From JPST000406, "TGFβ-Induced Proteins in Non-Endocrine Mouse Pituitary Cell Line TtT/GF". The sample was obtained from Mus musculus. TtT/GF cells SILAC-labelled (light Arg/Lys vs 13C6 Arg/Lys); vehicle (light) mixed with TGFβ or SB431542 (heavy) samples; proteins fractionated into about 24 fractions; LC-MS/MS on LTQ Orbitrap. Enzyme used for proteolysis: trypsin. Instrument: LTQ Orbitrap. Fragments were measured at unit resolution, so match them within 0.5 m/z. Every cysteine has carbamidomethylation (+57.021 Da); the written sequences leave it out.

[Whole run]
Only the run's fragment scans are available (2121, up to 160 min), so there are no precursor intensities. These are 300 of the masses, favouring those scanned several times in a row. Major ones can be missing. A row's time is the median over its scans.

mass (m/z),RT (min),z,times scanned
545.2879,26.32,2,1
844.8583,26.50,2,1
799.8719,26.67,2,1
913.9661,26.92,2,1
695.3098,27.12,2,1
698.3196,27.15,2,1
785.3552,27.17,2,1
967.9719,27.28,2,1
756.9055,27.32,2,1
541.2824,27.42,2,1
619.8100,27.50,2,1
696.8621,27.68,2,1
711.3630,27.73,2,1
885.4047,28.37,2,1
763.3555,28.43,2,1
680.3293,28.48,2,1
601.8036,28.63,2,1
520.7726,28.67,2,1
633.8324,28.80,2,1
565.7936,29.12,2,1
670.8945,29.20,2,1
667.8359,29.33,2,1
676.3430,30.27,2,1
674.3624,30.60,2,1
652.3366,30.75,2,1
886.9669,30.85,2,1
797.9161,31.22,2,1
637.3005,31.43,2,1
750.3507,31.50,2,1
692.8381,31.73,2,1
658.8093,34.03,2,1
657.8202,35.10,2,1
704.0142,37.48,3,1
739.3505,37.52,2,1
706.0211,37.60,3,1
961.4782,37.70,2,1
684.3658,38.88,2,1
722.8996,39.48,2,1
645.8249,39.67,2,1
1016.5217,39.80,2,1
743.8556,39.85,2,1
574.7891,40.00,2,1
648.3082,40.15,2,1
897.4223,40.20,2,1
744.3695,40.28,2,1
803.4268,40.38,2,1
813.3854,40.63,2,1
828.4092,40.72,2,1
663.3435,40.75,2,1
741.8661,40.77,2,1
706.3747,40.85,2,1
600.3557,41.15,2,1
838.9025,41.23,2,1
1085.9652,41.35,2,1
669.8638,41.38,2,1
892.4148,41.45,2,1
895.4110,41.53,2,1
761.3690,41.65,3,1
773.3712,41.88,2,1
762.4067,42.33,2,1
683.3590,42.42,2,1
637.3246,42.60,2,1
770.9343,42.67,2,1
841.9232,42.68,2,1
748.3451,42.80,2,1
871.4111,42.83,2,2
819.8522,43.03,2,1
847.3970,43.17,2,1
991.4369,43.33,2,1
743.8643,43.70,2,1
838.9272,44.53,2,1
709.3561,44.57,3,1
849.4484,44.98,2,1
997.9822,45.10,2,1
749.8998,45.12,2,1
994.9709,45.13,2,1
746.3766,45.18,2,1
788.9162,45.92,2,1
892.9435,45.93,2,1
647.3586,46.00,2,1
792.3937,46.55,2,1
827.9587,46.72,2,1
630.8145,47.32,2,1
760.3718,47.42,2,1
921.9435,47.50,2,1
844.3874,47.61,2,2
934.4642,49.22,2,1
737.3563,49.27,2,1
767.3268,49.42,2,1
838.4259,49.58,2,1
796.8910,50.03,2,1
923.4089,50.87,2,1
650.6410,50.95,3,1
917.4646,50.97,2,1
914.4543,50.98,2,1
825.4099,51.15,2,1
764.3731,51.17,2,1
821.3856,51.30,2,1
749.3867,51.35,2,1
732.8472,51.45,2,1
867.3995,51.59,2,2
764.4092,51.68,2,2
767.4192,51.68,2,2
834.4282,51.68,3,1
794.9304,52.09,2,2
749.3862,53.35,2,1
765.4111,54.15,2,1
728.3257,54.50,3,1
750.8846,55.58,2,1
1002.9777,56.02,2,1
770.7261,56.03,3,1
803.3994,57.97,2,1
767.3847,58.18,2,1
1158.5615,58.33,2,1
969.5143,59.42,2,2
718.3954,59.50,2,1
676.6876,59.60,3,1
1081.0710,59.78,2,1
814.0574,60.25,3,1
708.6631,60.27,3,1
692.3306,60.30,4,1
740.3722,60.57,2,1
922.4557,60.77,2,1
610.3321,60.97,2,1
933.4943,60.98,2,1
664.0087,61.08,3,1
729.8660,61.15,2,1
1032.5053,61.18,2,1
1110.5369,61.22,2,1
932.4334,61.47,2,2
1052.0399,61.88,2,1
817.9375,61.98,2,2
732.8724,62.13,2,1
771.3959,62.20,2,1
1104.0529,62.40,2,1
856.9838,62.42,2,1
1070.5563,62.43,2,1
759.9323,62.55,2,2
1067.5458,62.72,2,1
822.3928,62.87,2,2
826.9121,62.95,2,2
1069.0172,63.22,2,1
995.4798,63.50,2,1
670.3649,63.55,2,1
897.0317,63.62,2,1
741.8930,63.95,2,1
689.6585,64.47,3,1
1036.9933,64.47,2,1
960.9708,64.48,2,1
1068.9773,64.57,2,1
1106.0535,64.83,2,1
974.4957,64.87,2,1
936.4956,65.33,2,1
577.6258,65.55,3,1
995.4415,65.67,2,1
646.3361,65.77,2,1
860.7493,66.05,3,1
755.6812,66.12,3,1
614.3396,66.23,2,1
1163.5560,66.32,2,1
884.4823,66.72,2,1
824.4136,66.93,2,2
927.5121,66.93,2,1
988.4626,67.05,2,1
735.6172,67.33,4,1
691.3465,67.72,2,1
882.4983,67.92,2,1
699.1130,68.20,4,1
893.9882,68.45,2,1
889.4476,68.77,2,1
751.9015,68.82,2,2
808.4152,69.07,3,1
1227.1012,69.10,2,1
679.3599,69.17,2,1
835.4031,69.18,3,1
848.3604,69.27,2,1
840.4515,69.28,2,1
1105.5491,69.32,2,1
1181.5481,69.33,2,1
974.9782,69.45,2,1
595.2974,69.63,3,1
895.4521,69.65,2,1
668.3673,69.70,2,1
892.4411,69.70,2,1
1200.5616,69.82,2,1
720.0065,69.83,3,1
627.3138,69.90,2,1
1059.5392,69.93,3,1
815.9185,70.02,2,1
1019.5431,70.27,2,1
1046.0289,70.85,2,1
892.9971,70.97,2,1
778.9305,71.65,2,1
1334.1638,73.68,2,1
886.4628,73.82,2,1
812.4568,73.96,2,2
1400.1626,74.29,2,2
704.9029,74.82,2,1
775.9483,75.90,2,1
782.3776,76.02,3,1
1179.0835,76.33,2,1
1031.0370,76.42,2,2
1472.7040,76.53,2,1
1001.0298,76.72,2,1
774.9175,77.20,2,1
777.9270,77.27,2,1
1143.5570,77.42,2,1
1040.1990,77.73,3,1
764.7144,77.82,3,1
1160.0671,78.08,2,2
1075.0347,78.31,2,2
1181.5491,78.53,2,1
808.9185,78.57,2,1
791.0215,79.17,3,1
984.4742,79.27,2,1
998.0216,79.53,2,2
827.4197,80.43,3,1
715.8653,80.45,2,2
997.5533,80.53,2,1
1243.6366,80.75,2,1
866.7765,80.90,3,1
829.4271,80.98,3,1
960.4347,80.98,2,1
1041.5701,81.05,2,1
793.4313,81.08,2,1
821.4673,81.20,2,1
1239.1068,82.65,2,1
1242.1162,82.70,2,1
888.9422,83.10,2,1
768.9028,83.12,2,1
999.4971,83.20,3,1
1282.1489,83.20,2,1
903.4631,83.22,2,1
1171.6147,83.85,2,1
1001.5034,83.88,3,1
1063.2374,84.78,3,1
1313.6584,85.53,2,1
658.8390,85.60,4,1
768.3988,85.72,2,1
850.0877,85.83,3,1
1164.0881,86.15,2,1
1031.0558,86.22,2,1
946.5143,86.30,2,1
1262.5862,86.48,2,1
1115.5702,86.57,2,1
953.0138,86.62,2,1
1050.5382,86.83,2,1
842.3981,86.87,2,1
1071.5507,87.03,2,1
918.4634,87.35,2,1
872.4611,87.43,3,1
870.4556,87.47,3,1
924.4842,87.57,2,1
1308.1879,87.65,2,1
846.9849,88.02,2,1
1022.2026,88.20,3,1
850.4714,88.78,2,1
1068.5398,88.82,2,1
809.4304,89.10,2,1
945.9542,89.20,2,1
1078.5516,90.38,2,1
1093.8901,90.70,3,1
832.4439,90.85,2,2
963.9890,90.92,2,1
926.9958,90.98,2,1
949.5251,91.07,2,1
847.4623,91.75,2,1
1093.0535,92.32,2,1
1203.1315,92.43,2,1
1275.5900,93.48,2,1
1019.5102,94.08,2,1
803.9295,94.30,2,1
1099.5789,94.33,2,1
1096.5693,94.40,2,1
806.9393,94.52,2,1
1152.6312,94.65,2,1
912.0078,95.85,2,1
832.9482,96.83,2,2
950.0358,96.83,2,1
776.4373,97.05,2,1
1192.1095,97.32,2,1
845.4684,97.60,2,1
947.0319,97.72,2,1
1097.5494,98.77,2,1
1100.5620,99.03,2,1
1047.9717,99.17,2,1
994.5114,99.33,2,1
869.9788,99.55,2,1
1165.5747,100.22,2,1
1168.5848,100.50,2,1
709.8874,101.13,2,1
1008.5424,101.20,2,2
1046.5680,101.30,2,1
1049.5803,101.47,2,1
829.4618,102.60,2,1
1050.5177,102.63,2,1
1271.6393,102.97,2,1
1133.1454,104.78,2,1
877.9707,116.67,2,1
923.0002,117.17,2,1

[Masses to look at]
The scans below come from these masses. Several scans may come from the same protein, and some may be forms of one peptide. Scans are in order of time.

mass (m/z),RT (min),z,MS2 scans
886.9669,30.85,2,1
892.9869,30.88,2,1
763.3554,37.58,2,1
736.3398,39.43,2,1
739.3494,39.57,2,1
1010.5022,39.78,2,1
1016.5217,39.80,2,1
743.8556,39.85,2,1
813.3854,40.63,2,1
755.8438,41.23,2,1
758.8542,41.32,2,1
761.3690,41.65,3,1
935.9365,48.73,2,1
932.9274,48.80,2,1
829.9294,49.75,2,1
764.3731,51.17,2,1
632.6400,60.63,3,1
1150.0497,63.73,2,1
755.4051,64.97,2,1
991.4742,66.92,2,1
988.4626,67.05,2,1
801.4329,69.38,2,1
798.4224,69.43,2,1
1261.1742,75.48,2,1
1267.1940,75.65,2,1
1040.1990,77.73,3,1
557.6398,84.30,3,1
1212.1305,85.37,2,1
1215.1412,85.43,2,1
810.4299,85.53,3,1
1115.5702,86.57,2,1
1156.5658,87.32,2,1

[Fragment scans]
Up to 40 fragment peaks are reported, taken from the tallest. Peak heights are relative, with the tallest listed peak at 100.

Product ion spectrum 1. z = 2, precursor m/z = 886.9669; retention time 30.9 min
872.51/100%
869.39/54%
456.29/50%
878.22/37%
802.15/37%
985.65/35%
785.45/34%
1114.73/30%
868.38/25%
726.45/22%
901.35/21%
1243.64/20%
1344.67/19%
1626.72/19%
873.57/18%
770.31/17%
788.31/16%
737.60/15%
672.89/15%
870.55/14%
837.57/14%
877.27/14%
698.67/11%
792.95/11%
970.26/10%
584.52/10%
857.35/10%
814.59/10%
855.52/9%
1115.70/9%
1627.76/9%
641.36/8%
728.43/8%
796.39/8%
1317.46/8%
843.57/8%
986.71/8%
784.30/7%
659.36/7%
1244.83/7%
Interpreted peaks:
- y4+, 456.29
- y5+ +K, 584.52
- y7+ +SN, 785.45
- y8+ +S, 872.51
- y9+ +I, 985.65
- y10+ +E, 1114.73
- y11+ +E, 1243.64
- y12+ +T, 1344.67
- y12++, 672.89
- y13++ +E, 737.60
- y14++ +E, 802.15
- y15++ +A, 837.57
- b7+, 788.31
- b8+ +I, 901.35
- b12+, 1317.46
- b15+ +PLV, 1626.72
- y8-NH3+, 855.52
- y13-H2O++, 728.43
- y14-H2O++, 792.95
- b6-H2O+, 641.36
- b7-H2O+, 770.31
- precursor-H2O++, 878.22
- y8+ isotope, 873.57
- y9+ isotope, 986.71
- y10+ isotope, 1115.70
- y11+ isotope, 1244.83
- b15+ isotope, 1627.76
Call: VAEETEEISSNKPLVK [99%]
Source protein: Craniofacial development protein 1 (Cfdp1, O88271)

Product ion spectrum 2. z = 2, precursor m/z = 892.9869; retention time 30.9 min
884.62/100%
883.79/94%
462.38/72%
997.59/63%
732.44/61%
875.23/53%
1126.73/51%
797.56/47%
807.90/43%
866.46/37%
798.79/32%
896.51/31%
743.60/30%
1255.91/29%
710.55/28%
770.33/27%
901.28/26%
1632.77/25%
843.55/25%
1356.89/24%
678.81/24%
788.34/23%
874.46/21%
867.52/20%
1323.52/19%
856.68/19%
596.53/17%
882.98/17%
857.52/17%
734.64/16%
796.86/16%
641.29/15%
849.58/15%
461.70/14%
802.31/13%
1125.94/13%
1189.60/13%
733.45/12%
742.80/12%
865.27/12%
Against scan 1, the neutral mass is about 12.04 Da heavier. Recurring here: scan 1's b7+ and b8+. Moved by the same mass: that scan's y5+ to 596.53, y7+ to 797.56, y8+ to 884.62, y9+ to 997.59, y10+ to 1126.73.
Interpreted peaks:
- y4+, 462.38
- y5+ +K(+6), 596.53
- y6+ +N, 710.55
- y7+ +S, 797.56
- y8+ +S, 884.62
- y9+ +I, 997.59
- y10+ +E, 1126.73
- y11+ +E, 1255.91
- y12+ +T, 1356.89
- y12++, 678.81
- y13++ +E, 743.60
- y14++ +E, 807.90
- y15++ +A, 843.55
- b7+, 788.34
- b8+ +I, 901.28
- b11+ +SSN, 1189.60
- b12+ +K(+6), 1323.52
- b15+ +PLV, 1632.77
- y13-H2O++, 734.64
- b6-H2O+, 641.29
- b7-H2O+, 770.33
- precursor-H2O++, 883.79
Call: VAEETEEISSNK(+6)PLVK(+6) [99%]
Source protein: Craniofacial development protein 1 (Cfdp1, O88271)

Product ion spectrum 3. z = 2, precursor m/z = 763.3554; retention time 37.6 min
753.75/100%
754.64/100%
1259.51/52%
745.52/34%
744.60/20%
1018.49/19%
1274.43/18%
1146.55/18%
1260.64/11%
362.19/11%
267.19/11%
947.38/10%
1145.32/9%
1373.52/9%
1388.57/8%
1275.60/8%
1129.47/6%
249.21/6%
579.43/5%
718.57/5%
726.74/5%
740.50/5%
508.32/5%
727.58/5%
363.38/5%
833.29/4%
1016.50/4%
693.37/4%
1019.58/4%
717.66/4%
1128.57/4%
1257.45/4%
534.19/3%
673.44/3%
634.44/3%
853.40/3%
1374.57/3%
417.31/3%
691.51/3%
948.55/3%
Interpreted peaks:
- y5+, 673.44
- y6+ +C, 833.29
- y6++, 417.31
- y7+ +N, 947.38
- y8+ +A, 1018.49
- y9+ +Q, 1146.55
- y10+ +L, 1259.51
- y11+ +E, 1388.57
- b2+ +HE, 267.19
- b4+ +LQ, 508.32
- b5+ +A, 579.43
- b6+ +N, 693.37
- b7+ +C, 853.40
- b8+ +Y, 1016.50
- b9+ +E, 1145.32
- b10+ +E, 1274.43
- b11+ +V, 1373.52
- y9-NH3+, 1129.47
- b2-H2O+, 249.21
- b3-H2O+, 362.19
- b10-NH3+, 1257.45
- y7+ isotope, 948.55
- y8+ isotope, 1019.58
- y10+ isotope, 1260.64
- b10+ isotope, 1275.60
- b11+ isotope, 1374.57
Call: HELQANCYEEVK(+6) [99%]
Source protein: Cofilin-1 (Cfl1, P18760)

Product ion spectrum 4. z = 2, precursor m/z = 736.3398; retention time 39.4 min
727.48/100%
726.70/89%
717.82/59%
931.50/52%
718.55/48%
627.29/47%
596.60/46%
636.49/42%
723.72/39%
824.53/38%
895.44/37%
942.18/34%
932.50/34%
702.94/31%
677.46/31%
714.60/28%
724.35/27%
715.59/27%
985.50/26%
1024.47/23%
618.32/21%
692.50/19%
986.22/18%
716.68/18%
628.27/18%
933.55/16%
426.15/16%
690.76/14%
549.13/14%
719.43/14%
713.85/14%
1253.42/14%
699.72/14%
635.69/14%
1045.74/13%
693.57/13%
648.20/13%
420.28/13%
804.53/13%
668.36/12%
Interpreted peaks:
- y4+, 420.28
- y6+ +QE, 677.46
- y7+ +F, 824.53
- y8+ +A, 895.44
- y9+ +E, 1024.47
- y11+ +TQ, 1253.42
- y11++, 627.29
- b6+, 648.20
- y5+ or a5+, 549.13
- precursor-H2O++, 727.48
Call: SMTQEAFQESSVK [99%]
Source protein: SUN domain-containing protein 2 (Sun2, Q8BJS4)

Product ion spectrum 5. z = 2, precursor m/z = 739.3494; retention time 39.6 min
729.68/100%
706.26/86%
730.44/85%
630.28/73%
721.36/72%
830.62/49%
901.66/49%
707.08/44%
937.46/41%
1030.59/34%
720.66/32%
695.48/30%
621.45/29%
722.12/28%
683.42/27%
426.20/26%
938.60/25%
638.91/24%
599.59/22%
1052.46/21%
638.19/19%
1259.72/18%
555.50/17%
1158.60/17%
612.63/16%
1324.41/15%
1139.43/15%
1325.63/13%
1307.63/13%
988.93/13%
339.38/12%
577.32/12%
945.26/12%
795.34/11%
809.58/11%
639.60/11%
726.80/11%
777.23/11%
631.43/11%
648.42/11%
Compared with scan 4, the neutral mass is about 6.02 Da heavier. Recurring here: scan 4's b6+. Shifted by that mass: scan 4's y4+ to 426.20, y6+ to 683.42, y7+ to 830.62, y8+ to 901.66, y9+ to 1030.59.
Interpreted peaks:
- y3+ +SVK(+6), 339.38
- y4+ +S, 426.20
- y5+ +E, 555.50
- y6+ +Q, 683.42
- y7+ +F, 830.62
- y8+ +A, 901.66
- y9+ +E, 1030.59
- y10+ +Q, 1158.60
- y11+ +T, 1259.72
- b5+, 577.32
- b6+ +A, 648.42
- b7+ +F, 795.34
- b9+ +QE, 1052.46
- b10+ +S, 1139.43
- y11-H2O++, 621.45
- b12-H2O+, 1307.63
- b6-H2O+ or y11++, 630.28
Call: SMTQEAFQESSVK(+6) [99%]
Source protein: SUN domain-containing protein 2 (Sun2, Q8BJS4)

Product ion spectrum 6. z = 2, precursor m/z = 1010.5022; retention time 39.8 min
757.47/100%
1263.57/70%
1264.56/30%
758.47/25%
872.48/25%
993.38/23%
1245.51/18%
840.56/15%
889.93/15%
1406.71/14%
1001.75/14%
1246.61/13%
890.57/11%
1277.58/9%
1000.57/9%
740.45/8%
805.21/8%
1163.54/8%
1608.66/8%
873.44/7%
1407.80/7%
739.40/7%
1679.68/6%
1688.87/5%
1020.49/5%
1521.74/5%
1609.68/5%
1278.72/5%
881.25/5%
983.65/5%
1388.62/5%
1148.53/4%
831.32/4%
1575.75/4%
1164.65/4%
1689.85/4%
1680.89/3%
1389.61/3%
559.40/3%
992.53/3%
Interpreted peaks:
- y5+, 559.40
- y7+ +PT, 757.47
- y8+ +D, 872.48
- y9+ +K, 1000.57
- y10+ +Y, 1163.54
- y11+ +N, 1277.58
- y12+ +E, 1406.71
- y13+ +D, 1521.74
- y14+ +S, 1608.66
- y15+ +A, 1679.68
- y15++, 840.56
- y16++ +V, 889.93
- b9+, 1020.49
- b10+ +K, 1148.53
- b11+ +D, 1263.57
- b14+ +PTN, 1575.75
- b15+ +L, 1688.87
- y7-H2O+, 739.40
- y7-NH3+, 740.45
- y9-NH3+, 983.65
- y12-H2O+, 1388.62
- b11-H2O+, 1245.51
- a9+, 992.53
- precursor-H2O++, 1001.75
- y7+ isotope, 758.47
- y8+ isotope, 873.44
- y10+ isotope, 1164.65
- b11+ isotope, 1264.56
- y11+ isotope, 1278.72
- y12+ isotope, 1407.80
- y14+ isotope, 1609.68
- b15+ isotope, 1689.85
Call: LQVASDENYKDPTNLQGK [99%]
Source protein: Spectrin alpha chain, non-erythrocytic 1 (Sptan1, P16546)

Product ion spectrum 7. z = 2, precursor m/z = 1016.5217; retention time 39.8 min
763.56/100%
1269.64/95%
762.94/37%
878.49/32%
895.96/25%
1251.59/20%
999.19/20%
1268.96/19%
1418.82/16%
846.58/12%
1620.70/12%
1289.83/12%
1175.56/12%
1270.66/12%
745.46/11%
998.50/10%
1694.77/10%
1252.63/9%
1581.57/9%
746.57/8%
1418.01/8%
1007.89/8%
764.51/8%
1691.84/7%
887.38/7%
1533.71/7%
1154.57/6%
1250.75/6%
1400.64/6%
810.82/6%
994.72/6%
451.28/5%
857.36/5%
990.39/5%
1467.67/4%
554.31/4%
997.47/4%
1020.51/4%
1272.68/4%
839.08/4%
Against scan 6, the neutral mass is about 12.04 Da heavier. The peaks in common include that scan's b9+. Moved by the same mass: that scan's y10+ to 1175.56, y11+ to 1289.83, y12+ to 1418.82, y13+ to 1533.71, y14+ to 1620.70.
Interpreted peaks:
- y4+, 451.28
- y7+ +PTN, 763.56
- y8+ +D, 878.49
- y10+ +YK(+6), 1175.56
- y11+ +N, 1289.83
- y12+ +E, 1418.82
- y13+ +D, 1533.71
- y14+ +S, 1620.70
- y14++, 810.82
- y15+ +A, 1691.84
- y15++, 846.58
- y16++ +V, 895.96
- b8+, 857.36
- b9+ +Y, 1020.51
- b10+ +K(+6), 1154.57
- b11+ +D, 1269.64
- b13+ +PT, 1467.67
- b14+ +N, 1581.57
- b15+ +L, 1694.77
- y7-H2O+, 745.46
- y9-H2O+, 994.72
- y11-NH3+, 1272.68
- y12-H2O+, 1400.64
- b11-H2O+, 1251.59
- y7+ isotope, 764.51
- b11+ isotope, 1270.66
Call: LQVASDENYK(+6)DPTNLQGK(+6) [99%]
Source protein: Spectrin alpha chain, non-erythrocytic 1 (Sptan1, P16546)

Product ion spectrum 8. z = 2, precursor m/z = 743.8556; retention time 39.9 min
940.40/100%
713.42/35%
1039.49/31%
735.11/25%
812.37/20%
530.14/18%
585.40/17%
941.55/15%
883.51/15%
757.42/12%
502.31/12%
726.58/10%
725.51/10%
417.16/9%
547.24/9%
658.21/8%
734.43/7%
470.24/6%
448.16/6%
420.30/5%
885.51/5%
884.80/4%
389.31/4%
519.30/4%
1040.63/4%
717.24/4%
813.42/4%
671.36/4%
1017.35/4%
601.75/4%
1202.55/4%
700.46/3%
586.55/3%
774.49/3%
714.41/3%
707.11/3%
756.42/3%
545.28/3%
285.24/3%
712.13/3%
Interpreted peaks:
- y3+ +CER(+6), 470.24
- y4+ +D, 585.40
- y5+ +Q, 713.42
- y6+ +V, 812.37
- y7+ +A, 883.51
- y8+ +G, 940.40
- y9+ +V, 1039.49
- y10+ +Y, 1202.55
- y10++, 601.75
- b3+ +LGN, 285.24
- b4+ +Y, 448.16
- b5+ +V, 547.24
- b8+ +GAV, 774.49
- b10+ +QD, 1017.35
- b5-NH3+, 530.14
- b7-NH3+, 658.21
- b8-H2O+, 756.42
- b8-NH3+, 757.42
- b9-NH3+, 885.51
- a4+, 420.30
- a5+, 519.30
- precursor-H2O++, 735.11
- y4+ isotope, 586.55
- y5+ isotope, 714.41
- y6+ isotope, 813.42
- y8+ isotope, 941.55
- y9+ isotope, 1040.63
Call: LGNYVGAVQDCER(+6) [99%]
Source protein: Small glutamine-rich tetratricopeptide repeat-containing protein alpha (Sgta, Q8BJU0)

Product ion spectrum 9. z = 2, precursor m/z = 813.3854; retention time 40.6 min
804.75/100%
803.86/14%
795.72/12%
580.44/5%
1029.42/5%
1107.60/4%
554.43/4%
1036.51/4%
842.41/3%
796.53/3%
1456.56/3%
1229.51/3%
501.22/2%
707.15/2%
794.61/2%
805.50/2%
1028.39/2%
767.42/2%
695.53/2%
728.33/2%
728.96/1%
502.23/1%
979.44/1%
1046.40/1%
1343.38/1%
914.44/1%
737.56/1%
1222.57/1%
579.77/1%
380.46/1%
Interpreted peaks:
- y5+, 580.44
- y7+ +FD, 842.41
- y9+ +GH, 1036.51
- y10+ +A, 1107.60
- y10++, 554.43
- b9+, 1046.40
- b4-H2O+, 501.22
- b9-H2O+, 1028.39
- b9-NH3+, 1029.42
- b11-NH3+, 1229.51
- b13-NH3+, 1456.56
- precursor-H2O++, 804.75
Call: QFQDAGHFDAENIK(+6) [99%]
Source protein: Spectrin alpha chain, non-erythrocytic 1 (Sptan1, P16546)

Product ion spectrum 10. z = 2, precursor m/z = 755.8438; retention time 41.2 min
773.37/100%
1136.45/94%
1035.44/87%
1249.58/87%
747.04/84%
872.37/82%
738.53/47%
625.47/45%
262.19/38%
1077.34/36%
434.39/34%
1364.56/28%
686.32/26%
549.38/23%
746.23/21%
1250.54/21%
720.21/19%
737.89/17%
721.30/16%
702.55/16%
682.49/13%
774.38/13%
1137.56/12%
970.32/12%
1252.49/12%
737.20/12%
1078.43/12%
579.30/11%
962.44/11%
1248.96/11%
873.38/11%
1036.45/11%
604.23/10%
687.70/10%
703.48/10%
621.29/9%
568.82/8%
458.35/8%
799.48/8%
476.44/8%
Interpreted peaks:
- y4+, 434.39
- y5+ +D, 549.38
- y6+ +H, 686.32
- y7+ +S, 773.37
- y8+ +V, 872.37
- y9+ +Y, 1035.44
- y10+ +T, 1136.45
- y10++, 568.82
- y11+ +L, 1249.58
- y12++ +N, 682.49
- b4+, 476.44
- b6+ +YV, 738.53
- b8+ +SH, 962.44
- b12+, 1364.56
- b4-H2O+, 458.35
- b5-H2O+, 621.29
- y2+ or b2+, 262.19
- y11++ or b11++, 625.47
- precursor-H2O++, 747.04
- y7+ isotope, 774.38
- y8+ isotope, 873.38
- y9+ isotope, 1036.45
- y10+ isotope, 1137.56
- y11+ isotope, 1250.54
Call: FNLTYVSHDGDDK [99%]
Source protein: Threonine--tRNA ligase 1, cytoplasmic (Tars1, Q9D0R2)

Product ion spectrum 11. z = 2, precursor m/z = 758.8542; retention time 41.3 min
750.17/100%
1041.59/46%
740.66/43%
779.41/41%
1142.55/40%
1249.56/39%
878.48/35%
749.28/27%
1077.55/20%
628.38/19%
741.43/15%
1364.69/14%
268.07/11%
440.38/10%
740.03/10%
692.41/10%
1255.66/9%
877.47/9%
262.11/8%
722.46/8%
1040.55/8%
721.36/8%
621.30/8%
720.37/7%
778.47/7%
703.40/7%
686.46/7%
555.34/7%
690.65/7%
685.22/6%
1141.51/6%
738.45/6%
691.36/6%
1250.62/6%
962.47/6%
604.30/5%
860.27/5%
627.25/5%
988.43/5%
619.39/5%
Relative to scan 10, this peptide measures about 6.02 Da heavier. Shared peaks include scan 10's b6+, b8+ and b12+. Moved by the same mass: that scan's y4+ to 440.38, y5+ to 555.34, y6+ to 692.41, y7+ to 779.41, y8+ to 878.48.
Interpreted peaks:
- y2+ +DK(+6), 268.07
- y4+ +GD, 440.38
- y5+ +D, 555.34
- y6+ +H, 692.41
- y7+ +S, 779.41
- y8+ +V, 878.48
- y9+ +Y, 1041.59
- y10+ +T, 1142.55
- y11+ +L, 1255.66
- y11++, 628.38
- b2+ +FN, 262.11
- b6+, 738.45
- b8+ +SH, 962.47
- b9+ +D, 1077.55
- b11+ +GD, 1249.56
- b12+ +D, 1364.69
- y8-H2O+, 860.27
- y11-H2O++, 619.39
- b5-H2O+, 621.30
- b6-H2O+, 720.37
- b6-NH3+, 721.36
- precursor-H2O++, 750.17
- b11+ isotope, 1250.62
Call: FNLTYVSHDGDDK(+6) [99%]
Source protein: Threonine--tRNA ligase 1, cytoplasmic (Tars1, Q9D0R2)

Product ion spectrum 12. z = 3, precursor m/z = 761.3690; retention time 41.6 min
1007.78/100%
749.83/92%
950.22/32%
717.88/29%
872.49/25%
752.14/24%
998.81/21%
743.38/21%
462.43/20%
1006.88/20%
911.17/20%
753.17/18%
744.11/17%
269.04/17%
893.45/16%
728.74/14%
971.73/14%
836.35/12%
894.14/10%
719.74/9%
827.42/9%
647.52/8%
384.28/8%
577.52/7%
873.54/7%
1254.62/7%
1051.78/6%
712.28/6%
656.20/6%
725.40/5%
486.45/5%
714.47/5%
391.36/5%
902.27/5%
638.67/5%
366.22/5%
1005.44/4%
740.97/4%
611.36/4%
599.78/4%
Interpreted peaks:
- y3+ +PIR(+6), 391.36
- y4+ +A, 462.43
- y5+ +D, 577.52
- y6+ +H, 714.47
- y8+ +GT, 872.49
- y9+ +V, 971.73
- y13++, 728.74
- y15++ +TD, 836.35
- y16++ +N, 893.45
- y17++ +L, 950.22
- y18++ +D, 1007.78
- y19+++ +H, 717.88
- b2+ +MH, 269.04
- b3+ +D, 384.28
- b5+ +LN, 611.36
- b6+ +T, 712.28
- b7+ +D, 827.42
- b16++, 911.17
- b19++ +API, 1051.78
- y13-H2O++, 719.74
- y18-H2O++, 998.81
- b3-H2O+, 366.22
- b11-H2O++, 647.52
- b13-H2O++, 725.40
- y8+ isotope, 873.54
Call: MHDLNTDQENLVGTHDAPIR(+6) [99%]
Source protein: Mitotic checkpoint protein BUB3 (Bub3, Q9WVA3)

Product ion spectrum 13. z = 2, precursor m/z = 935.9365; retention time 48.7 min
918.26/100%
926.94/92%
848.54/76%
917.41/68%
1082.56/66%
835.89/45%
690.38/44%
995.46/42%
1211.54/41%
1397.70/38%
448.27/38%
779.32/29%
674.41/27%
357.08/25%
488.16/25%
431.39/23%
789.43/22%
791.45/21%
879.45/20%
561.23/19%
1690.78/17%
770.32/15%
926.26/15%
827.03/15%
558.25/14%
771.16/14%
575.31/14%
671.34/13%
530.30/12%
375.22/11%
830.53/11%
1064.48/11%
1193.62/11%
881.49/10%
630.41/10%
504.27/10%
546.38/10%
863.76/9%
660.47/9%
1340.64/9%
Interpreted peaks:
- y3+ +HIR(+6), 431.39
- y4+ +D, 546.38
- y6+ +GS, 690.38
- y7+ +T, 791.45
- y8+ +G, 848.54
- y9+ +F, 995.46
- y10+ +S, 1082.56
- y11+ +E, 1211.54
- y12+ +E, 1340.64
- y13+ +G, 1397.70
- y14++ +C, 779.32
- y15++ +L, 835.89
- y16++ +S, 879.45
- b6+, 660.47
- b7+ +E, 789.43
- b16+, 1690.78
- y8-H2O+, 830.53
- y10-H2O+, 1064.48
- y11-H2O+, 1193.62
- y14-H2O++, 770.32
- y15-H2O++, 827.03
- precursor-H2O++, 926.94
Call: LSLCGEESFGTGSDHIR(+6) [99%]
Source protein: Phosphoglucomutase-1 (Pgm1, Q9D0F9)

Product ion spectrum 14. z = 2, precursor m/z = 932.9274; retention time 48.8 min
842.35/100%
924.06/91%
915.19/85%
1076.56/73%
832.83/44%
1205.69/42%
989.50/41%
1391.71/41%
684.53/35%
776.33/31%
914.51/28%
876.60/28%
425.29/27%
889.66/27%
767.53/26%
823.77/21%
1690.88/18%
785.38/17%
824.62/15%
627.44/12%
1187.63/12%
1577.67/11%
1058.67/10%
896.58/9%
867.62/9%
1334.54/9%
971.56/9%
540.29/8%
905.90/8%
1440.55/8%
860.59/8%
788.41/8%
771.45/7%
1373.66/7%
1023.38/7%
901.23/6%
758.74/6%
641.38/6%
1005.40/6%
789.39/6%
Against scan 13, this peptide measures about 6.02 Da lighter. Recurring here: that scan's b16+. Shifted by that mass: scan 13's y3+ to 425.29, y4+ to 540.29, y6+ to 684.53, y7+ to 785.38, y8+ to 842.35.
Interpreted peaks:
- y3+ +HIR, 425.29
- y4+ +D, 540.29
- y5+ +S, 627.44
- y6+ +G, 684.53
- y7+ +T, 785.38
- y8+ +G, 842.35
- y9+ +F, 989.50
- y10+ +S, 1076.56
- y11+ +E, 1205.69
- y12+ +E, 1334.54
- y13+ +G, 1391.71
- y14++ +C, 776.33
- y15++ +L, 832.83
- b9+, 1023.38
- b14+, 1440.55
- b15+ +H, 1577.67
- b16+ +I, 1690.88
- y9-H2O+, 971.56
- y10-H2O+, 1058.67
- y11-H2O+, 1187.63
- y13-H2O+, 1373.66
- y16-H2O++, 867.62
- b7-H2O+, 771.45
- b9-H2O+, 1005.40
- y7-H2O+ or y14-H2O++, 767.53
- y16++ or b8+, 876.60
- precursor-H2O++, 924.06
Call: LSLCGEESFGTGSDHIR [99%]
Source protein: Phosphoglucomutase-1 (Pgm1, Q9D0F9)

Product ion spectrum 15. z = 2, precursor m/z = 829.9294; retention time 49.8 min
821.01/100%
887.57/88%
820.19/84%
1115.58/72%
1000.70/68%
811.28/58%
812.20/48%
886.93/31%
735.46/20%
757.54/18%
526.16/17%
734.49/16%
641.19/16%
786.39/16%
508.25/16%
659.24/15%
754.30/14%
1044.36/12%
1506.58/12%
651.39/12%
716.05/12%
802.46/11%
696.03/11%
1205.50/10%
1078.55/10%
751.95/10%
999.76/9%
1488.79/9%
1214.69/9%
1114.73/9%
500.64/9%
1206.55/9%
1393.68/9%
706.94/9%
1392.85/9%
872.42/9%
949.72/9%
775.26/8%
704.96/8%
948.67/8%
Interpreted peaks:
- y7+, 887.57
- y8+ +L, 1000.70
- y9+ +D, 1115.58
- y10+ +V, 1214.69
- y11++ +S, 651.39
- y12++ +E, 716.05
- b6+, 659.24
- b12+, 1393.68
- b13+ +I, 1506.58
- b5-H2O+, 526.16
- b6-H2O+, 641.19
- b7-H2O+, 754.30
- b13-H2O+, 1488.79
- precursor-H2O++, 821.01
Call: EVESVDLPNCHLIK(+6) [99%]
Source protein: Serum paraoxonase/arylesterase 2 (Pon2, Q62086)

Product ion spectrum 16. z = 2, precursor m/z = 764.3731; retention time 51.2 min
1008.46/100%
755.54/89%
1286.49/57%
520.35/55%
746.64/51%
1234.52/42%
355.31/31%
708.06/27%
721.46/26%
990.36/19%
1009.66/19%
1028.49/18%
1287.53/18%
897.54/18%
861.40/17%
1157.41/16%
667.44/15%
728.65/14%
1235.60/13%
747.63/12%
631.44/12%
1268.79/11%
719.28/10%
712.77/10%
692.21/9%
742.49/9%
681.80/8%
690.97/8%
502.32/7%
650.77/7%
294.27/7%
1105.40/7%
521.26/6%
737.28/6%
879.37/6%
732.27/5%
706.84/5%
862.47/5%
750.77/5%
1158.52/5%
Interpreted peaks:
- y2+ +KF, 294.27
- y4+ +PE, 520.35
- y5+ +F, 667.44
- y7+ +ET, 897.54
- y8+ +M, 1028.49
- y9+ +E, 1157.41
- y10+ +E, 1286.49
- y11++ +K, 708.06
- b5+, 631.44
- b7+ +ET, 861.40
- b8+ +F, 1008.46
- b9+ +P, 1105.40
- b10+ +E, 1234.52
- b11++ +K, 681.80
- y4-H2O+, 502.32
- y7-H2O+, 879.37
- b6-H2O+, 742.49
- b8-H2O+, 990.36
- a6+, 732.27
- precursor-H2O++, 755.54
- y4+ isotope, 521.26
- b7+ isotope, 862.47
- y9+ isotope, 1158.52
- b10+ isotope, 1235.60
- y10+ isotope, 1287.53
Call: IKEEMETFPEKF [99%]
Source protein: Proteasome assembly chaperone 4 (Psmg4, P0C7N9)

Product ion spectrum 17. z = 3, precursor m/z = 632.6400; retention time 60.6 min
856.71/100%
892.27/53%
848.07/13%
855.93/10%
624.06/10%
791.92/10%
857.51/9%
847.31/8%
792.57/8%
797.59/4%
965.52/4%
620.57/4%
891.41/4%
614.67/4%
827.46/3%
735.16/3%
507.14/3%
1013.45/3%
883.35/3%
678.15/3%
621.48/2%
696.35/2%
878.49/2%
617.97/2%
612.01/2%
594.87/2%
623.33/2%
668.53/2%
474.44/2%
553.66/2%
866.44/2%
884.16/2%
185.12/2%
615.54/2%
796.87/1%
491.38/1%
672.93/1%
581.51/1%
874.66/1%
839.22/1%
Interpreted peaks:
- y5+, 696.35
- y6+ +M, 827.46
- y7+ +W, 1013.45
- y7++, 507.14
- y9++ +LL, 620.57
- y11++ +ND, 735.16
- y12++ +N, 791.92
- y13++ +E, 856.71
- y14++ +A, 892.27
- y13-H2O++, 847.31
Call: IAENNDLLWMDYHQK(+6) [99%]
Source protein: Myc box-dependent-interacting protein 1 (Bin1, O08539)

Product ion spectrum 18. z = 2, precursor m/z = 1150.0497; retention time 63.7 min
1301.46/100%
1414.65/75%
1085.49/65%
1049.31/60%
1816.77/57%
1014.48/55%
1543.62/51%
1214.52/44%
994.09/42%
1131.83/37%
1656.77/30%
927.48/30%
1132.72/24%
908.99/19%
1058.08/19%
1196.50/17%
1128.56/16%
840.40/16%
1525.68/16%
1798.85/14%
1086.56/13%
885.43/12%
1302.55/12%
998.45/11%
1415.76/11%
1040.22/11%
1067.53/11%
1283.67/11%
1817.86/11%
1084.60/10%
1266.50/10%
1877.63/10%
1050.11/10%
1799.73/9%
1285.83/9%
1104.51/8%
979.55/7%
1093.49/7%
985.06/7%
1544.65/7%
Interpreted peaks:
- y6+, 840.40
- y7+ +S, 927.48
- y8+ +S, 1014.48
- y9+ +A, 1085.49
- y10+ +E, 1214.52
- y11+ +S, 1301.46
- y12+ +L, 1414.65
- y13+ +E, 1543.62
- y14+ +L, 1656.77
- y15+ +C, 1816.77
- y15++, 908.99
- y17++ +GI, 994.09
- y18++ +Q, 1058.08
- y19++ +A, 1093.49
- b8+, 885.43
- b9+ +L, 998.45
- y13-H2O+, 1525.68
- y15-H2O+, 1798.85
- y17-H2O++, 985.06
- y19-H2O++, 1084.60
- b10-H2O+, 1067.53
- y10-H2O+ or b11-H2O+, 1196.50
- y9+ isotope, 1086.56
- y11+ isotope, 1302.55
- y12+ isotope, 1415.76
- y13+ isotope, 1544.65
- y15+ isotope, 1817.86
Call: LAQGICLELSEASSCEEFKK [99%]
Source protein: Hematopoietic progenitor cell antigen CD34 (Cd34, Q64314)

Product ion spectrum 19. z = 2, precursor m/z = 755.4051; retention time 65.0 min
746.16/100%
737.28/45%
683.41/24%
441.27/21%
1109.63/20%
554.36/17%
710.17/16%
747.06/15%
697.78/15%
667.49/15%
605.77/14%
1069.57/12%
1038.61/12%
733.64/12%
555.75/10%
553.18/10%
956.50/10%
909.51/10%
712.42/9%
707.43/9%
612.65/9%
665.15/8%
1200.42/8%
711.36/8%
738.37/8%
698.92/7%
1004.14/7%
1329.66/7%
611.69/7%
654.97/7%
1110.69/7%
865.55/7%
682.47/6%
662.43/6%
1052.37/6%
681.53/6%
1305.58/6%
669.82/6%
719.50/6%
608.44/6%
Interpreted peaks:
- y3+ +MER(+6), 441.27
- y4+ +L, 554.36
- y5+ +I, 667.49
- y7+ +NQ, 909.51
- y8+ +E, 1038.61
- y9+ +A, 1109.63
- b9+, 956.50
- b10+ +L, 1069.57
- b12+ +ME, 1329.66
- precursor-H2O++, 746.16
- y9+ isotope, 1110.69
Call: SSLLAENQILMER(+6) [99%]
Source protein: Protein Hook homolog 3 (Hook3, Q8BUK6)

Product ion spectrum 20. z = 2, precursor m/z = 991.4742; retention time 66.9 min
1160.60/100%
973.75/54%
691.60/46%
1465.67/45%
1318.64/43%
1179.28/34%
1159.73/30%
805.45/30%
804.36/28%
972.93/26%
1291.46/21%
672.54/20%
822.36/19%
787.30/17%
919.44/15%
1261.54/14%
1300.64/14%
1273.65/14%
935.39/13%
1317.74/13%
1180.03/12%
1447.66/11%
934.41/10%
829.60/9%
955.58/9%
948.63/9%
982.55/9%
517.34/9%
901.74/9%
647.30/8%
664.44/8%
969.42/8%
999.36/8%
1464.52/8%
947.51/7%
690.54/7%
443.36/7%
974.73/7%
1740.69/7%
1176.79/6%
Interpreted peaks:
- y6+, 691.60
- y7+ +N, 805.45
- y8+ +E, 934.41
- y10+ +PE, 1160.60
- y11+ +T, 1261.54
- y12+ +G, 1318.64
- y13+ +F, 1465.67
- b5+, 517.34
- b6+ +F, 664.44
- b8+ +GT, 822.36
- b9+ +P, 919.44
- b12+ +EEN, 1291.46
- y12-H2O+, 1300.64
- y13-H2O+, 1447.66
- b6-NH3+, 647.30
- b8-H2O+, 804.36
- b12-H2O+, 1273.65
- b16-H2O+, 1740.69
- precursor-H2O++, 982.55
Call: MASNIFGTPEENPPSWAK(+6) [90%]
Source protein: Jupiter microtubule associated homolog 1 (Jpt1, P97825)

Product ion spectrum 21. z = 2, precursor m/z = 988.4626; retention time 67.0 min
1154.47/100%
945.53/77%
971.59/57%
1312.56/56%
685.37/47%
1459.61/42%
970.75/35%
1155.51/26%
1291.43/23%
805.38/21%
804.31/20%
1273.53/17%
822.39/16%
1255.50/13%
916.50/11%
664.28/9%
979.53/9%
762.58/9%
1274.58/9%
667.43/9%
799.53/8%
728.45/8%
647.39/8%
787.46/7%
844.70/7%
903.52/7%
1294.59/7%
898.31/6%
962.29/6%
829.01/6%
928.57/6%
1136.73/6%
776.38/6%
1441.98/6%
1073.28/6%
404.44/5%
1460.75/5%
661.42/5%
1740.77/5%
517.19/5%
Against scan 20, the neutral mass is about 6.02 Da lighter. Recurring here: that scan's b5+, b6+, b8+ and b12+. Shifted by that mass: scan 20's y6+ to 685.37, y7+ to 799.53, y8+ to 928.57, y10+ to 1154.47, y11+ to 1255.50.
Interpreted peaks:
- y6+, 685.37
- y7+ +N, 799.53
- y8+ +E, 928.57
- y10+ +PE, 1154.47
- y11+ +T, 1255.50
- y12+ +G, 1312.56
- y13+ +F, 1459.61
- b5+, 517.19
- b6+ +F, 664.28
- b8+ +GT, 822.39
- b12+, 1291.43
- y6-H2O+, 667.43
- y12-H2O+, 1294.59
- b6-NH3+, 647.39
- b8-H2O+, 804.31
- b8-NH3+, 805.38
- b12-H2O+, 1273.53
- b16-H2O+, 1740.77
- precursor-H2O++, 979.53
- y10+ isotope, 1155.51
- b12-H2O+ isotope, 1274.58
- y13+ isotope, 1460.75
Call: MASNIFGTPEENPPSWAK [90%]
Source protein: Jupiter microtubule associated homolog 1 (Jpt1, P97825)

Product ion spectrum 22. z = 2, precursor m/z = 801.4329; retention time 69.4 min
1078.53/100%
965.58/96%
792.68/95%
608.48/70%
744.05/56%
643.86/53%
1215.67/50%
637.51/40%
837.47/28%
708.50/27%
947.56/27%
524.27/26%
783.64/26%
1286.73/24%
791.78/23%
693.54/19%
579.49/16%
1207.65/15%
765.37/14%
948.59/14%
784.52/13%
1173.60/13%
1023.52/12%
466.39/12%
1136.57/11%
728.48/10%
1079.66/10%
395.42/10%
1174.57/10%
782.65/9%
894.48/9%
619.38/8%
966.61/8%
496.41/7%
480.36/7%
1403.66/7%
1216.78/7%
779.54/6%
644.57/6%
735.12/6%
Interpreted peaks:
- y3+ +TLR(+6), 395.42
- y4+ +A, 466.39
- y5+ +L, 579.49
- y6+ +E, 708.50
- y7+ +E, 837.47
- y8+ +Q, 965.58
- y9+ +I, 1078.53
- y10+ +H, 1215.67
- y10++, 608.48
- y11+ +A, 1286.73
- y11++, 643.86
- y12++ +V, 693.54
- y13++ +T, 744.05
- b5+, 524.27
- b6+ +I, 637.51
- b7+ +Q, 765.37
- b8+ +E, 894.48
- b9+ +E, 1023.52
- b10+ +L, 1136.57
- b11+ +A, 1207.65
- y8-H2O+, 947.56
- y13-H2O++, 735.12
- b6-H2O+, 619.38
- b13-H2O+, 1403.66
- a5+, 496.41
- precursor-H2O++, 792.68
- y8+ isotope, 966.61
- y9+ isotope, 1079.66
- y10+ isotope, 1216.78
Call: DTVAHIQEELATLR(+6) [99%]
Source protein: SUN domain-containing protein 2 (Sun2, Q8BJS4)

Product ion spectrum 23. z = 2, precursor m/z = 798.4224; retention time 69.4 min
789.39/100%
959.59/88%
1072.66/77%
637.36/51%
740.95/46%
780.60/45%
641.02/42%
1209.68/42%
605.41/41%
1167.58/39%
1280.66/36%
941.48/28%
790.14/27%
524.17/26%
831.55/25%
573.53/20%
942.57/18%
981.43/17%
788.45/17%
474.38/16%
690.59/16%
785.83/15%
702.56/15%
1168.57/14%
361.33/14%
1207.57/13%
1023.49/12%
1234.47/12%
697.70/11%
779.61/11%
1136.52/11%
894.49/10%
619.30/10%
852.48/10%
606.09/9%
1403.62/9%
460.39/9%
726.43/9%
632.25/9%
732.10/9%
Against scan 22, this peptide measures about 6.02 Da lighter. The peaks in common include that scan's b5+, b6+, b8+, b9+, b10+ and b11+. Shifted by that mass: scan 22's y4+ to 460.39, y5+ to 573.53, y6+ to 702.56, y7+ to 831.55, y8+ to 959.59.
Interpreted peaks:
- y4+, 460.39
- y5+ +L, 573.53
- y6+ +E, 702.56
- y7+ +E, 831.55
- y8+ +Q, 959.59
- y9+ +I, 1072.66
- y10+ +H, 1209.68
- y10++, 605.41
- y11+ +A, 1280.66
- y11++, 641.02
- y12++ +V, 690.59
- y13++ +T, 740.95
- b5+, 524.17
- b6+ +I, 637.36
- b8+ +QE, 894.49
- b9+ +E, 1023.49
- b10+ +L, 1136.52
- b11+ +A, 1207.57
- y8-H2O+, 941.48
- y13-H2O++, 732.10
- b6-H2O+, 619.30
- precursor-H2O++, 789.39
Call: DTVAHIQEELATLR [99%]
Source protein: SUN domain-containing protein 2 (Sun2, Q8BJS4)

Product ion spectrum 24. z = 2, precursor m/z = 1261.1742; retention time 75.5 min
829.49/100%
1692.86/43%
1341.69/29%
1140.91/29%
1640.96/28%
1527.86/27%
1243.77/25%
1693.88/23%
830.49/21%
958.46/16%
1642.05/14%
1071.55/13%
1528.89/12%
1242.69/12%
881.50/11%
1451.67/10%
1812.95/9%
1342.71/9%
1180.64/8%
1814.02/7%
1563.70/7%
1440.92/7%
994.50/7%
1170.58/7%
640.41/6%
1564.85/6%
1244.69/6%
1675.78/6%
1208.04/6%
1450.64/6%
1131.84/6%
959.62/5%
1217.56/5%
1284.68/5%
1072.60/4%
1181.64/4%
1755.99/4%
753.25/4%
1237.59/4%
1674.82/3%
Interpreted peaks:
- y9+, 829.49
- y10+ +E, 958.46
- y11+ +L, 1071.55
- y12+ +V, 1170.58
- y13+ +N, 1284.68
- y14+ +G, 1341.69
- y16+ +SV, 1527.86
- y17+ +I, 1640.96
- y18+ +D, 1755.99
- y19+ +G, 1812.95
- y23++, 1140.91
- b8+, 881.50
- b9+ +I, 994.50
- b11+ +SV, 1180.64
- b12+ +G, 1237.59
- b14+ +NV, 1450.64
- b16+ +LE, 1692.86
- b16-H2O+, 1674.82
- b16-NH3+, 1675.78
- y9+ isotope, 830.49
- y10+ isotope, 959.62
- y11+ isotope, 1072.60
- b11+ isotope, 1181.64
- y14+ isotope, 1342.71
- y16+ isotope, 1528.89
- y17+ isotope, 1642.05
- b16+ isotope, 1693.88
- y19+ isotope, 1814.02
Call: LKPEQLGDISVGNVLEPGAGAVMAR [99%]
Source protein: 3-ketoacyl-CoA thiolase A, peroxisomal (Acaa1a, Q921H8)

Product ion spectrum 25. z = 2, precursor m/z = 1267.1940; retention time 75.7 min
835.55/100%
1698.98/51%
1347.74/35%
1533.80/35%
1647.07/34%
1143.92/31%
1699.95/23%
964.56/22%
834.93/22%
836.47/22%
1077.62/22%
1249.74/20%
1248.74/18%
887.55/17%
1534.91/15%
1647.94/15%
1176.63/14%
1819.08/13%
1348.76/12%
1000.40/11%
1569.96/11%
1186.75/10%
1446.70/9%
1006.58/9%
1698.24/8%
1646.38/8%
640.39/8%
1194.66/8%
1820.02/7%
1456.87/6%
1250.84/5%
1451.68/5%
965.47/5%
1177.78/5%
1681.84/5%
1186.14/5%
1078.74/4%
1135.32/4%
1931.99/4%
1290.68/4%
Interpreted peaks:
- y9+, 835.55
- y10+ +E, 964.56
- y11+ +L, 1077.62
- y12+ +V, 1176.63
- y13+ +N, 1290.68
- y14+ +G, 1347.74
- y15+ +V, 1446.70
- y16+ +S, 1533.80
- y17+ +I, 1647.07
- y19+ +GD, 1819.08
- y20+ +L, 1931.99
- y23++ +PEQ, 1143.92
- b8+, 887.55
- b11+ +ISV, 1186.75
- b14+ +GNV, 1456.87
- b15+ +L, 1569.96
- b16+ +E, 1698.98
- b16-NH3+, 1681.84
- y9+ isotope, 836.47
- y10+ isotope, 965.47
- y11+ isotope, 1078.74
- y12+ isotope, 1177.78
- y14+ isotope, 1348.76
- y16+ isotope, 1534.91
- y17+ isotope, 1647.94
- b16+ isotope, 1699.95
- y19+ isotope, 1820.02
Call: LK(+6)PEQLGDISVGNVLEPGAGAVMAR(+6) [99%]
Source protein: 3-ketoacyl-CoA thiolase A, peroxisomal (Acaa1a, Q921H8)

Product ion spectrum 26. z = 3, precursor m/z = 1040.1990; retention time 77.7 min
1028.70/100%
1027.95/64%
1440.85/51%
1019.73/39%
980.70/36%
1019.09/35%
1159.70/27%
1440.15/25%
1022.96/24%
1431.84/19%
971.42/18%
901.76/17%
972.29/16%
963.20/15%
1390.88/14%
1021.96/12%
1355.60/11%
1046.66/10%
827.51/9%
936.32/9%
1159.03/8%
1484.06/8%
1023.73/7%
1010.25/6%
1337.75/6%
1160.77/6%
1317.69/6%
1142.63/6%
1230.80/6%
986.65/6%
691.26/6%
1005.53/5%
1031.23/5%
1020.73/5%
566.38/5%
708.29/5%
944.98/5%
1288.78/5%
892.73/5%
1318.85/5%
Interpreted peaks:
- y10+, 1046.66
- y11+ +L, 1159.70
- y12+ +A, 1230.80
- y13+ +S, 1317.69
- y25++, 1337.75
- b16++, 901.76
- b17++ +S, 944.98
- b18++ +A, 980.70
- b25++, 1355.60
- b26++ +A, 1390.88
- b27++ +V, 1440.15
- b28++ +S, 1484.06
- b18-H2O++, 971.42
- b19-H2O++, 1027.95
- b17-H2O++ or b17-NH3++, 936.32
- y11+ isotope, 1160.77
- y13+ isotope, 1318.85
Call: EVESVTPEHCIFASNTSALPINQIAAVSK(+6) [90%]
Source protein: Trifunctional enzyme subunit alpha, mitochondrial (Hadha, Q8BMS1)

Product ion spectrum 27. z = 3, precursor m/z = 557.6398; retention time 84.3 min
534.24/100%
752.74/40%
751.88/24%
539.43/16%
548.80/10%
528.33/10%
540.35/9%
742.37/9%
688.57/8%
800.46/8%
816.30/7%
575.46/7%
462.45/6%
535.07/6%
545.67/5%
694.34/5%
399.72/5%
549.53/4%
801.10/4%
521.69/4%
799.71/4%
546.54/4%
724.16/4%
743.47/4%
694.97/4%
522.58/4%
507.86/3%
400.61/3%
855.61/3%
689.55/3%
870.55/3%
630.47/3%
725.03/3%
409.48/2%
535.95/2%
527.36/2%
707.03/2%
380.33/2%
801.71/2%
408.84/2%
Interpreted peaks:
- y4+, 462.45
- y5+ +L, 575.46
- y6+ +L, 688.57
- y7++ +Q, 408.84
- y13++, 751.88
- y14+++ +P, 534.24
- b5+, 528.33
- b7+ +TL, 742.37
- b8+ +I, 855.61
- b10++ +QL, 548.80
- y6+ isotope, 689.55
- b7+ isotope, 743.47
Call: APDEDTLIQLLTHAK(+6) [99%]
Source protein: Peptidyl-tRNA hydrolase 2, mitochondrial (Ptrh2, Q8R2Y8)

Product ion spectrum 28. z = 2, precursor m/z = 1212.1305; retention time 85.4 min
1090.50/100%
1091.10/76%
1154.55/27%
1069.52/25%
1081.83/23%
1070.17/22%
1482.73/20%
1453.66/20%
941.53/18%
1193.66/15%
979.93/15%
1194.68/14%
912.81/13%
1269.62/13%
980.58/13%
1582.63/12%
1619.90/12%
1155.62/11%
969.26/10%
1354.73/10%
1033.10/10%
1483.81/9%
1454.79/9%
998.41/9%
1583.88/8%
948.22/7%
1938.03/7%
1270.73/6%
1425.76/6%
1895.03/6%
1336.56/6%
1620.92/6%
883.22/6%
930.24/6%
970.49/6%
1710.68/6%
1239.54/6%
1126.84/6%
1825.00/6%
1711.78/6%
Interpreted peaks:
- y9+, 1069.52
- y11+ +SL, 1269.62
- y13+ +GV, 1425.76
- y14+ +G, 1482.73
- y15+ +H, 1619.90
- b8+, 941.53
- b9+ +G, 998.41
- b11+ +GV, 1154.55
- b13+ +SL, 1354.73
- b14+ +V, 1453.66
- b15+ +E, 1582.63
- b16+ +Q, 1710.68
- b19++ +LLQ, 1033.10
- b20++ +D, 1090.50
- b13-H2O+, 1336.56
- b11+ isotope, 1155.62
- y11+ isotope, 1270.73
- b14+ isotope, 1454.79
- y14+ isotope, 1483.81
- y15+ isotope, 1620.92
- b16+ isotope, 1711.78
Call: IGDYVQQHGGVSLVEQLLQDPK [99%]
Source protein: Histidine--tRNA ligase, cytoplasmic (Hars1, Q61035)

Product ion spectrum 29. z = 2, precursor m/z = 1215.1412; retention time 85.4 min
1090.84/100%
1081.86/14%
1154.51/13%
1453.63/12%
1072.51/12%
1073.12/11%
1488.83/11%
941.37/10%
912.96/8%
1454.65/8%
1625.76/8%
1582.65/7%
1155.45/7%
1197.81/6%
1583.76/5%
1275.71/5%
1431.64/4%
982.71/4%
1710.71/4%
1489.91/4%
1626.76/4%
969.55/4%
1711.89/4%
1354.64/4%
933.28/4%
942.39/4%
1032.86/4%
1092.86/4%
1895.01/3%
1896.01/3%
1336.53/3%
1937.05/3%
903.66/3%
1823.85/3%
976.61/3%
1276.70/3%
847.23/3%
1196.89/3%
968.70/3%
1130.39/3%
Relative to scan 28, the neutral mass is about 6.02 Da heavier. The peaks in common include scan 28's b8+, b11+, b13+, b14+, b15+, b16+ and b20++. Shifted by that mass: scan 28's y11+ to 1275.71, y13+ to 1431.64, y14+ to 1488.83, y15+ to 1625.76.
Interpreted peaks:
- y8+, 976.61
- y11+ +SLV, 1275.71
- y13+ +GV, 1431.64
- y14+ +G, 1488.83
- y15+ +H, 1625.76
- y19++, 1072.51
- b8+, 941.37
- b11+ +GGV, 1154.51
- b13+ +SL, 1354.64
- b14+ +V, 1453.63
- b15+ +E, 1582.65
- b16+ +Q, 1710.71
- b17+ +L, 1823.85
- b17++, 912.96
- b18+ +L, 1937.05
- b20++ +QD, 1090.84
- b13-H2O+, 1336.53
- b8+ isotope, 942.39
- b11+ isotope, 1155.45
- y11+ isotope, 1276.70
- b14+ isotope, 1454.65
- y14+ isotope, 1489.91
- b15+ isotope, 1583.76
- y15+ isotope, 1626.76
- b16+ isotope, 1711.89
Call: IGDYVQQHGGVSLVEQLLQDPK(+6) [99%]
Source protein: Histidine--tRNA ligase, cytoplasmic (Hars1, Q61035)

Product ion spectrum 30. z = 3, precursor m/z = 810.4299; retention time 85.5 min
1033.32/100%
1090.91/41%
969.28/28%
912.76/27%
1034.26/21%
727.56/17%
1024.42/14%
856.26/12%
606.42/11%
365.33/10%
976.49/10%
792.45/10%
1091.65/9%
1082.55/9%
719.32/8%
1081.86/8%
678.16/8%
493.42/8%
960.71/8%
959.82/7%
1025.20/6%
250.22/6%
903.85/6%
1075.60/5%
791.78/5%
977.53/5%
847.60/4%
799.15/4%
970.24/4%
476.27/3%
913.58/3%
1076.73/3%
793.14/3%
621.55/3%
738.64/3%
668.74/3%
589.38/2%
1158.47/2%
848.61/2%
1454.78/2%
Same neutral mass as scan 29, in a different charge state and at about the same time. The peaks in common include scan 29's b17++, b20++ and y8+.
Interpreted peaks:
- y2+ +PK(+6), 250.22
- y3+ +D, 365.33
- y4+ +Q, 493.42
- y5+ +L, 606.42
- y6+ +L, 719.32
- y7+ +Q, 847.60
- y8+ +E, 976.49
- y9+ +V, 1075.60
- b12++, 621.55
- b13++ +L, 678.16
- b14++ +V, 727.56
- b15++ +E, 791.78
- b16++ +Q, 856.26
- b17++ +L, 912.76
- b18++ +L, 969.28
- b19++ +Q, 1033.32
- b20++ +D, 1090.91
- y4-NH3+, 476.27
- y5-NH3+, 589.38
- b19-H2O++ or b19-NH3++, 1024.42
- y7+ isotope, 848.61
- y8+ isotope, 977.53
- y9+ isotope, 1076.73
Call: IGDYVQQHGGVSLVEQLLQDPK(+6) [90%]
Source protein: Histidine--tRNA ligase, cytoplasmic (Hars1, Q61035)

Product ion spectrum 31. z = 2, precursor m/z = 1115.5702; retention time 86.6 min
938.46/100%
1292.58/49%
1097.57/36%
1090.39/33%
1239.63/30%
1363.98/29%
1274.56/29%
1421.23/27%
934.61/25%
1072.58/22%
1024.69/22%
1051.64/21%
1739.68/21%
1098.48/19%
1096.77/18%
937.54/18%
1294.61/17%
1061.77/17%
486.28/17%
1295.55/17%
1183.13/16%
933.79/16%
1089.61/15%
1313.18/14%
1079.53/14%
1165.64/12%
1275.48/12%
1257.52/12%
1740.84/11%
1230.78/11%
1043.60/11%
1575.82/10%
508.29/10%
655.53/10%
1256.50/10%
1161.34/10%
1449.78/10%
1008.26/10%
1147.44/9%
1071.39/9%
Interpreted peaks:
- y5+, 508.29
- y6+ +F, 655.53
- y9+ +PSV, 938.46
- y10+ +L, 1051.64
- y11+ +N, 1165.64
- y12+ +E, 1294.61
- b12+, 1292.58
- b15+ +PSV, 1575.82
- b12-H2O+, 1274.56
- b12-H2O+ isotope, 1275.48
- y12+ isotope, 1295.55
Call: FTALSSESIENLPSVFGSNPK(+6) [90%]
Source protein: Golgi-specific brefeldin A-resistance guanine nucleotide exchange factor 1 (Gbf1, Q6DFZ1)

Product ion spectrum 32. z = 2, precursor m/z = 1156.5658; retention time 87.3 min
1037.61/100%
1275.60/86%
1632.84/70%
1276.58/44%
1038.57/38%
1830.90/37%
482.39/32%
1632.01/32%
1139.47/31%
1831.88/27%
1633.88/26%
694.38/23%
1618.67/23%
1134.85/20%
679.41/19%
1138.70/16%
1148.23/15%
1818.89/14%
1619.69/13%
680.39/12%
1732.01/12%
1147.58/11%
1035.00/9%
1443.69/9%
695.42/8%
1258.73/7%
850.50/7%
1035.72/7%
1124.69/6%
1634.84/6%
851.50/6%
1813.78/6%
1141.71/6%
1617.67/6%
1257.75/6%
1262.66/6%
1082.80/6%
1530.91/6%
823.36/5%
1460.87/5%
Interpreted peaks:
- y6+, 694.38
- y7+ +E, 823.36
- y9+ +TL, 1037.61
- y12+ +YQD, 1443.69
- y13+ +S, 1530.91
- y14+ +S, 1617.67
- y15+ +N, 1732.01
- y16+ +V, 1830.90
- b4+, 482.39
- b6+ +VN, 695.42
- b11+, 1275.60
- b14+ +TLE, 1618.67
- y11-H2O+, 1262.66
- y16-NH3+, 1813.78
- b11-H2O+, 1257.75
- b11-NH3+, 1258.73
- precursor-H2O++, 1147.58
- y9+ isotope, 1038.57
- b11+ isotope, 1276.58
- b14+ isotope, 1619.69
- y16+ isotope, 1831.88
Call: LRPDVNSSYQDTLEFLMAGR [90%]
Source protein: FERM, ARHGEF and pleckstrin domain-containing protein 1 (Farp1, F8VPU2)

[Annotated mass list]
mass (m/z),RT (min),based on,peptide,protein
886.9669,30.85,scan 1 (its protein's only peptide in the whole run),VAEETEEISSNKPLVK,Cfdp1 (rests on one peptide)
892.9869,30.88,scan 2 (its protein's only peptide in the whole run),VAEETEEISSNK(+6)PLVK(+6),Cfdp1 (rests on one peptide)
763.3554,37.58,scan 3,HELQANCYEEVK(+6),Cfl1
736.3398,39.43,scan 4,SMTQEAFQESSVK,Sun2
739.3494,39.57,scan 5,SMTQEAFQESSVK(+6),Sun2
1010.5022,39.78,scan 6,LQVASDENYKDPTNLQGK,Sptan1
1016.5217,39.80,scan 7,LQVASDENYK(+6)DPTNLQGK(+6),Sptan1
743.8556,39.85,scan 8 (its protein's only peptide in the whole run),LGNYVGAVQDCER(+6),Sgta (rests on one peptide)
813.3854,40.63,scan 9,QFQDAGHFDAENIK(+6),Sptan1
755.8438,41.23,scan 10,FNLTYVSHDGDDK,Tars1
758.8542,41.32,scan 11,FNLTYVSHDGDDK(+6),Tars1
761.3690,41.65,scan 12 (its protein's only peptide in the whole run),MHDLNTDQENLVGTHDAPIR(+6),Bub3 (rests on one peptide)
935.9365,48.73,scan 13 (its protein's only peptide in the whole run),LSLCGEESFGTGSDHIR(+6),Pgm1 (rests on one peptide)
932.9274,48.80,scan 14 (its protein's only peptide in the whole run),LSLCGEESFGTGSDHIR,Pgm1 (rests on one peptide)
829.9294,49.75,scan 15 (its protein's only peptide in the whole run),EVESVDLPNCHLIK(+6),Pon2 (rests on one peptide)
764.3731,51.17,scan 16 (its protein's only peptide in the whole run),IKEEMETFPEKF,Psmg4 (rests on one peptide)
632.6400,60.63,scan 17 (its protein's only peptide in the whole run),IAENNDLLWMDYHQK(+6),Bin1 (rests on one peptide)
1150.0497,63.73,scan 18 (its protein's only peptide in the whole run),LAQGICLELSEASSCEEFKK,Cd34 (rests on one peptide)
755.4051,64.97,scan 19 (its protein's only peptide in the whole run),SSLLAENQILMER(+6),Hook3 (rests on one peptide)
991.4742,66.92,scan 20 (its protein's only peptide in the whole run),MASNIFGTPEENPPSWAK(+6),Jpt1 (rests on one peptide)
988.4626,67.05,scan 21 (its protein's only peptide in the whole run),MASNIFGTPEENPPSWAK,Jpt1 (rests on one peptide)
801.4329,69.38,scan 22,DTVAHIQEELATLR(+6),Sun2
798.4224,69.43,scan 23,DTVAHIQEELATLR,Sun2
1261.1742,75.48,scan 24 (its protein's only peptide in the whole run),LKPEQLGDISVGNVLEPGAGAVMAR,Acaa1a (rests on one peptide)
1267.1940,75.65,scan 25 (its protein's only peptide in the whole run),LK(+6)PEQLGDISVGNVLEPGAGAVMAR(+6),Acaa1a (rests on one peptide)
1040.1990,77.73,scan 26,EVESVTPEHCIFASNTSALPINQIAAVSK(+6),Hadha
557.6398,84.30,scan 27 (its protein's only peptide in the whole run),APDEDTLIQLLTHAK(+6),Ptrh2 (rests on one peptide)
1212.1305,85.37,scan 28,IGDYVQQHGGVSLVEQLLQDPK,Hars1
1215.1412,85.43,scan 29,IGDYVQQHGGVSLVEQLLQDPK(+6),Hars1
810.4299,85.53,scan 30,IGDYVQQHGGVSLVEQLLQDPK(+6),Hars1
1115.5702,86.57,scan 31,FTALSSESIENLPSVFGSNPK(+6),Gbf1
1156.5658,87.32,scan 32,LRPDVNSSYQDTLEFLMAGR,Farp1

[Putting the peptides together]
- Scans 4, 5, 22 and 23: 2 peptides of SUN domain-containing protein 2 (Sun2, Q8BJS4). These scans cover residues 364-377 and 411-423 of its 731 residues.
- Scans 6, 7 and 9: 2 peptides of Spectrin alpha chain, non-erythrocytic 1 (Sptan1, P16546). These scans cover residues 64-81 and 743-756 of its 2472 residues.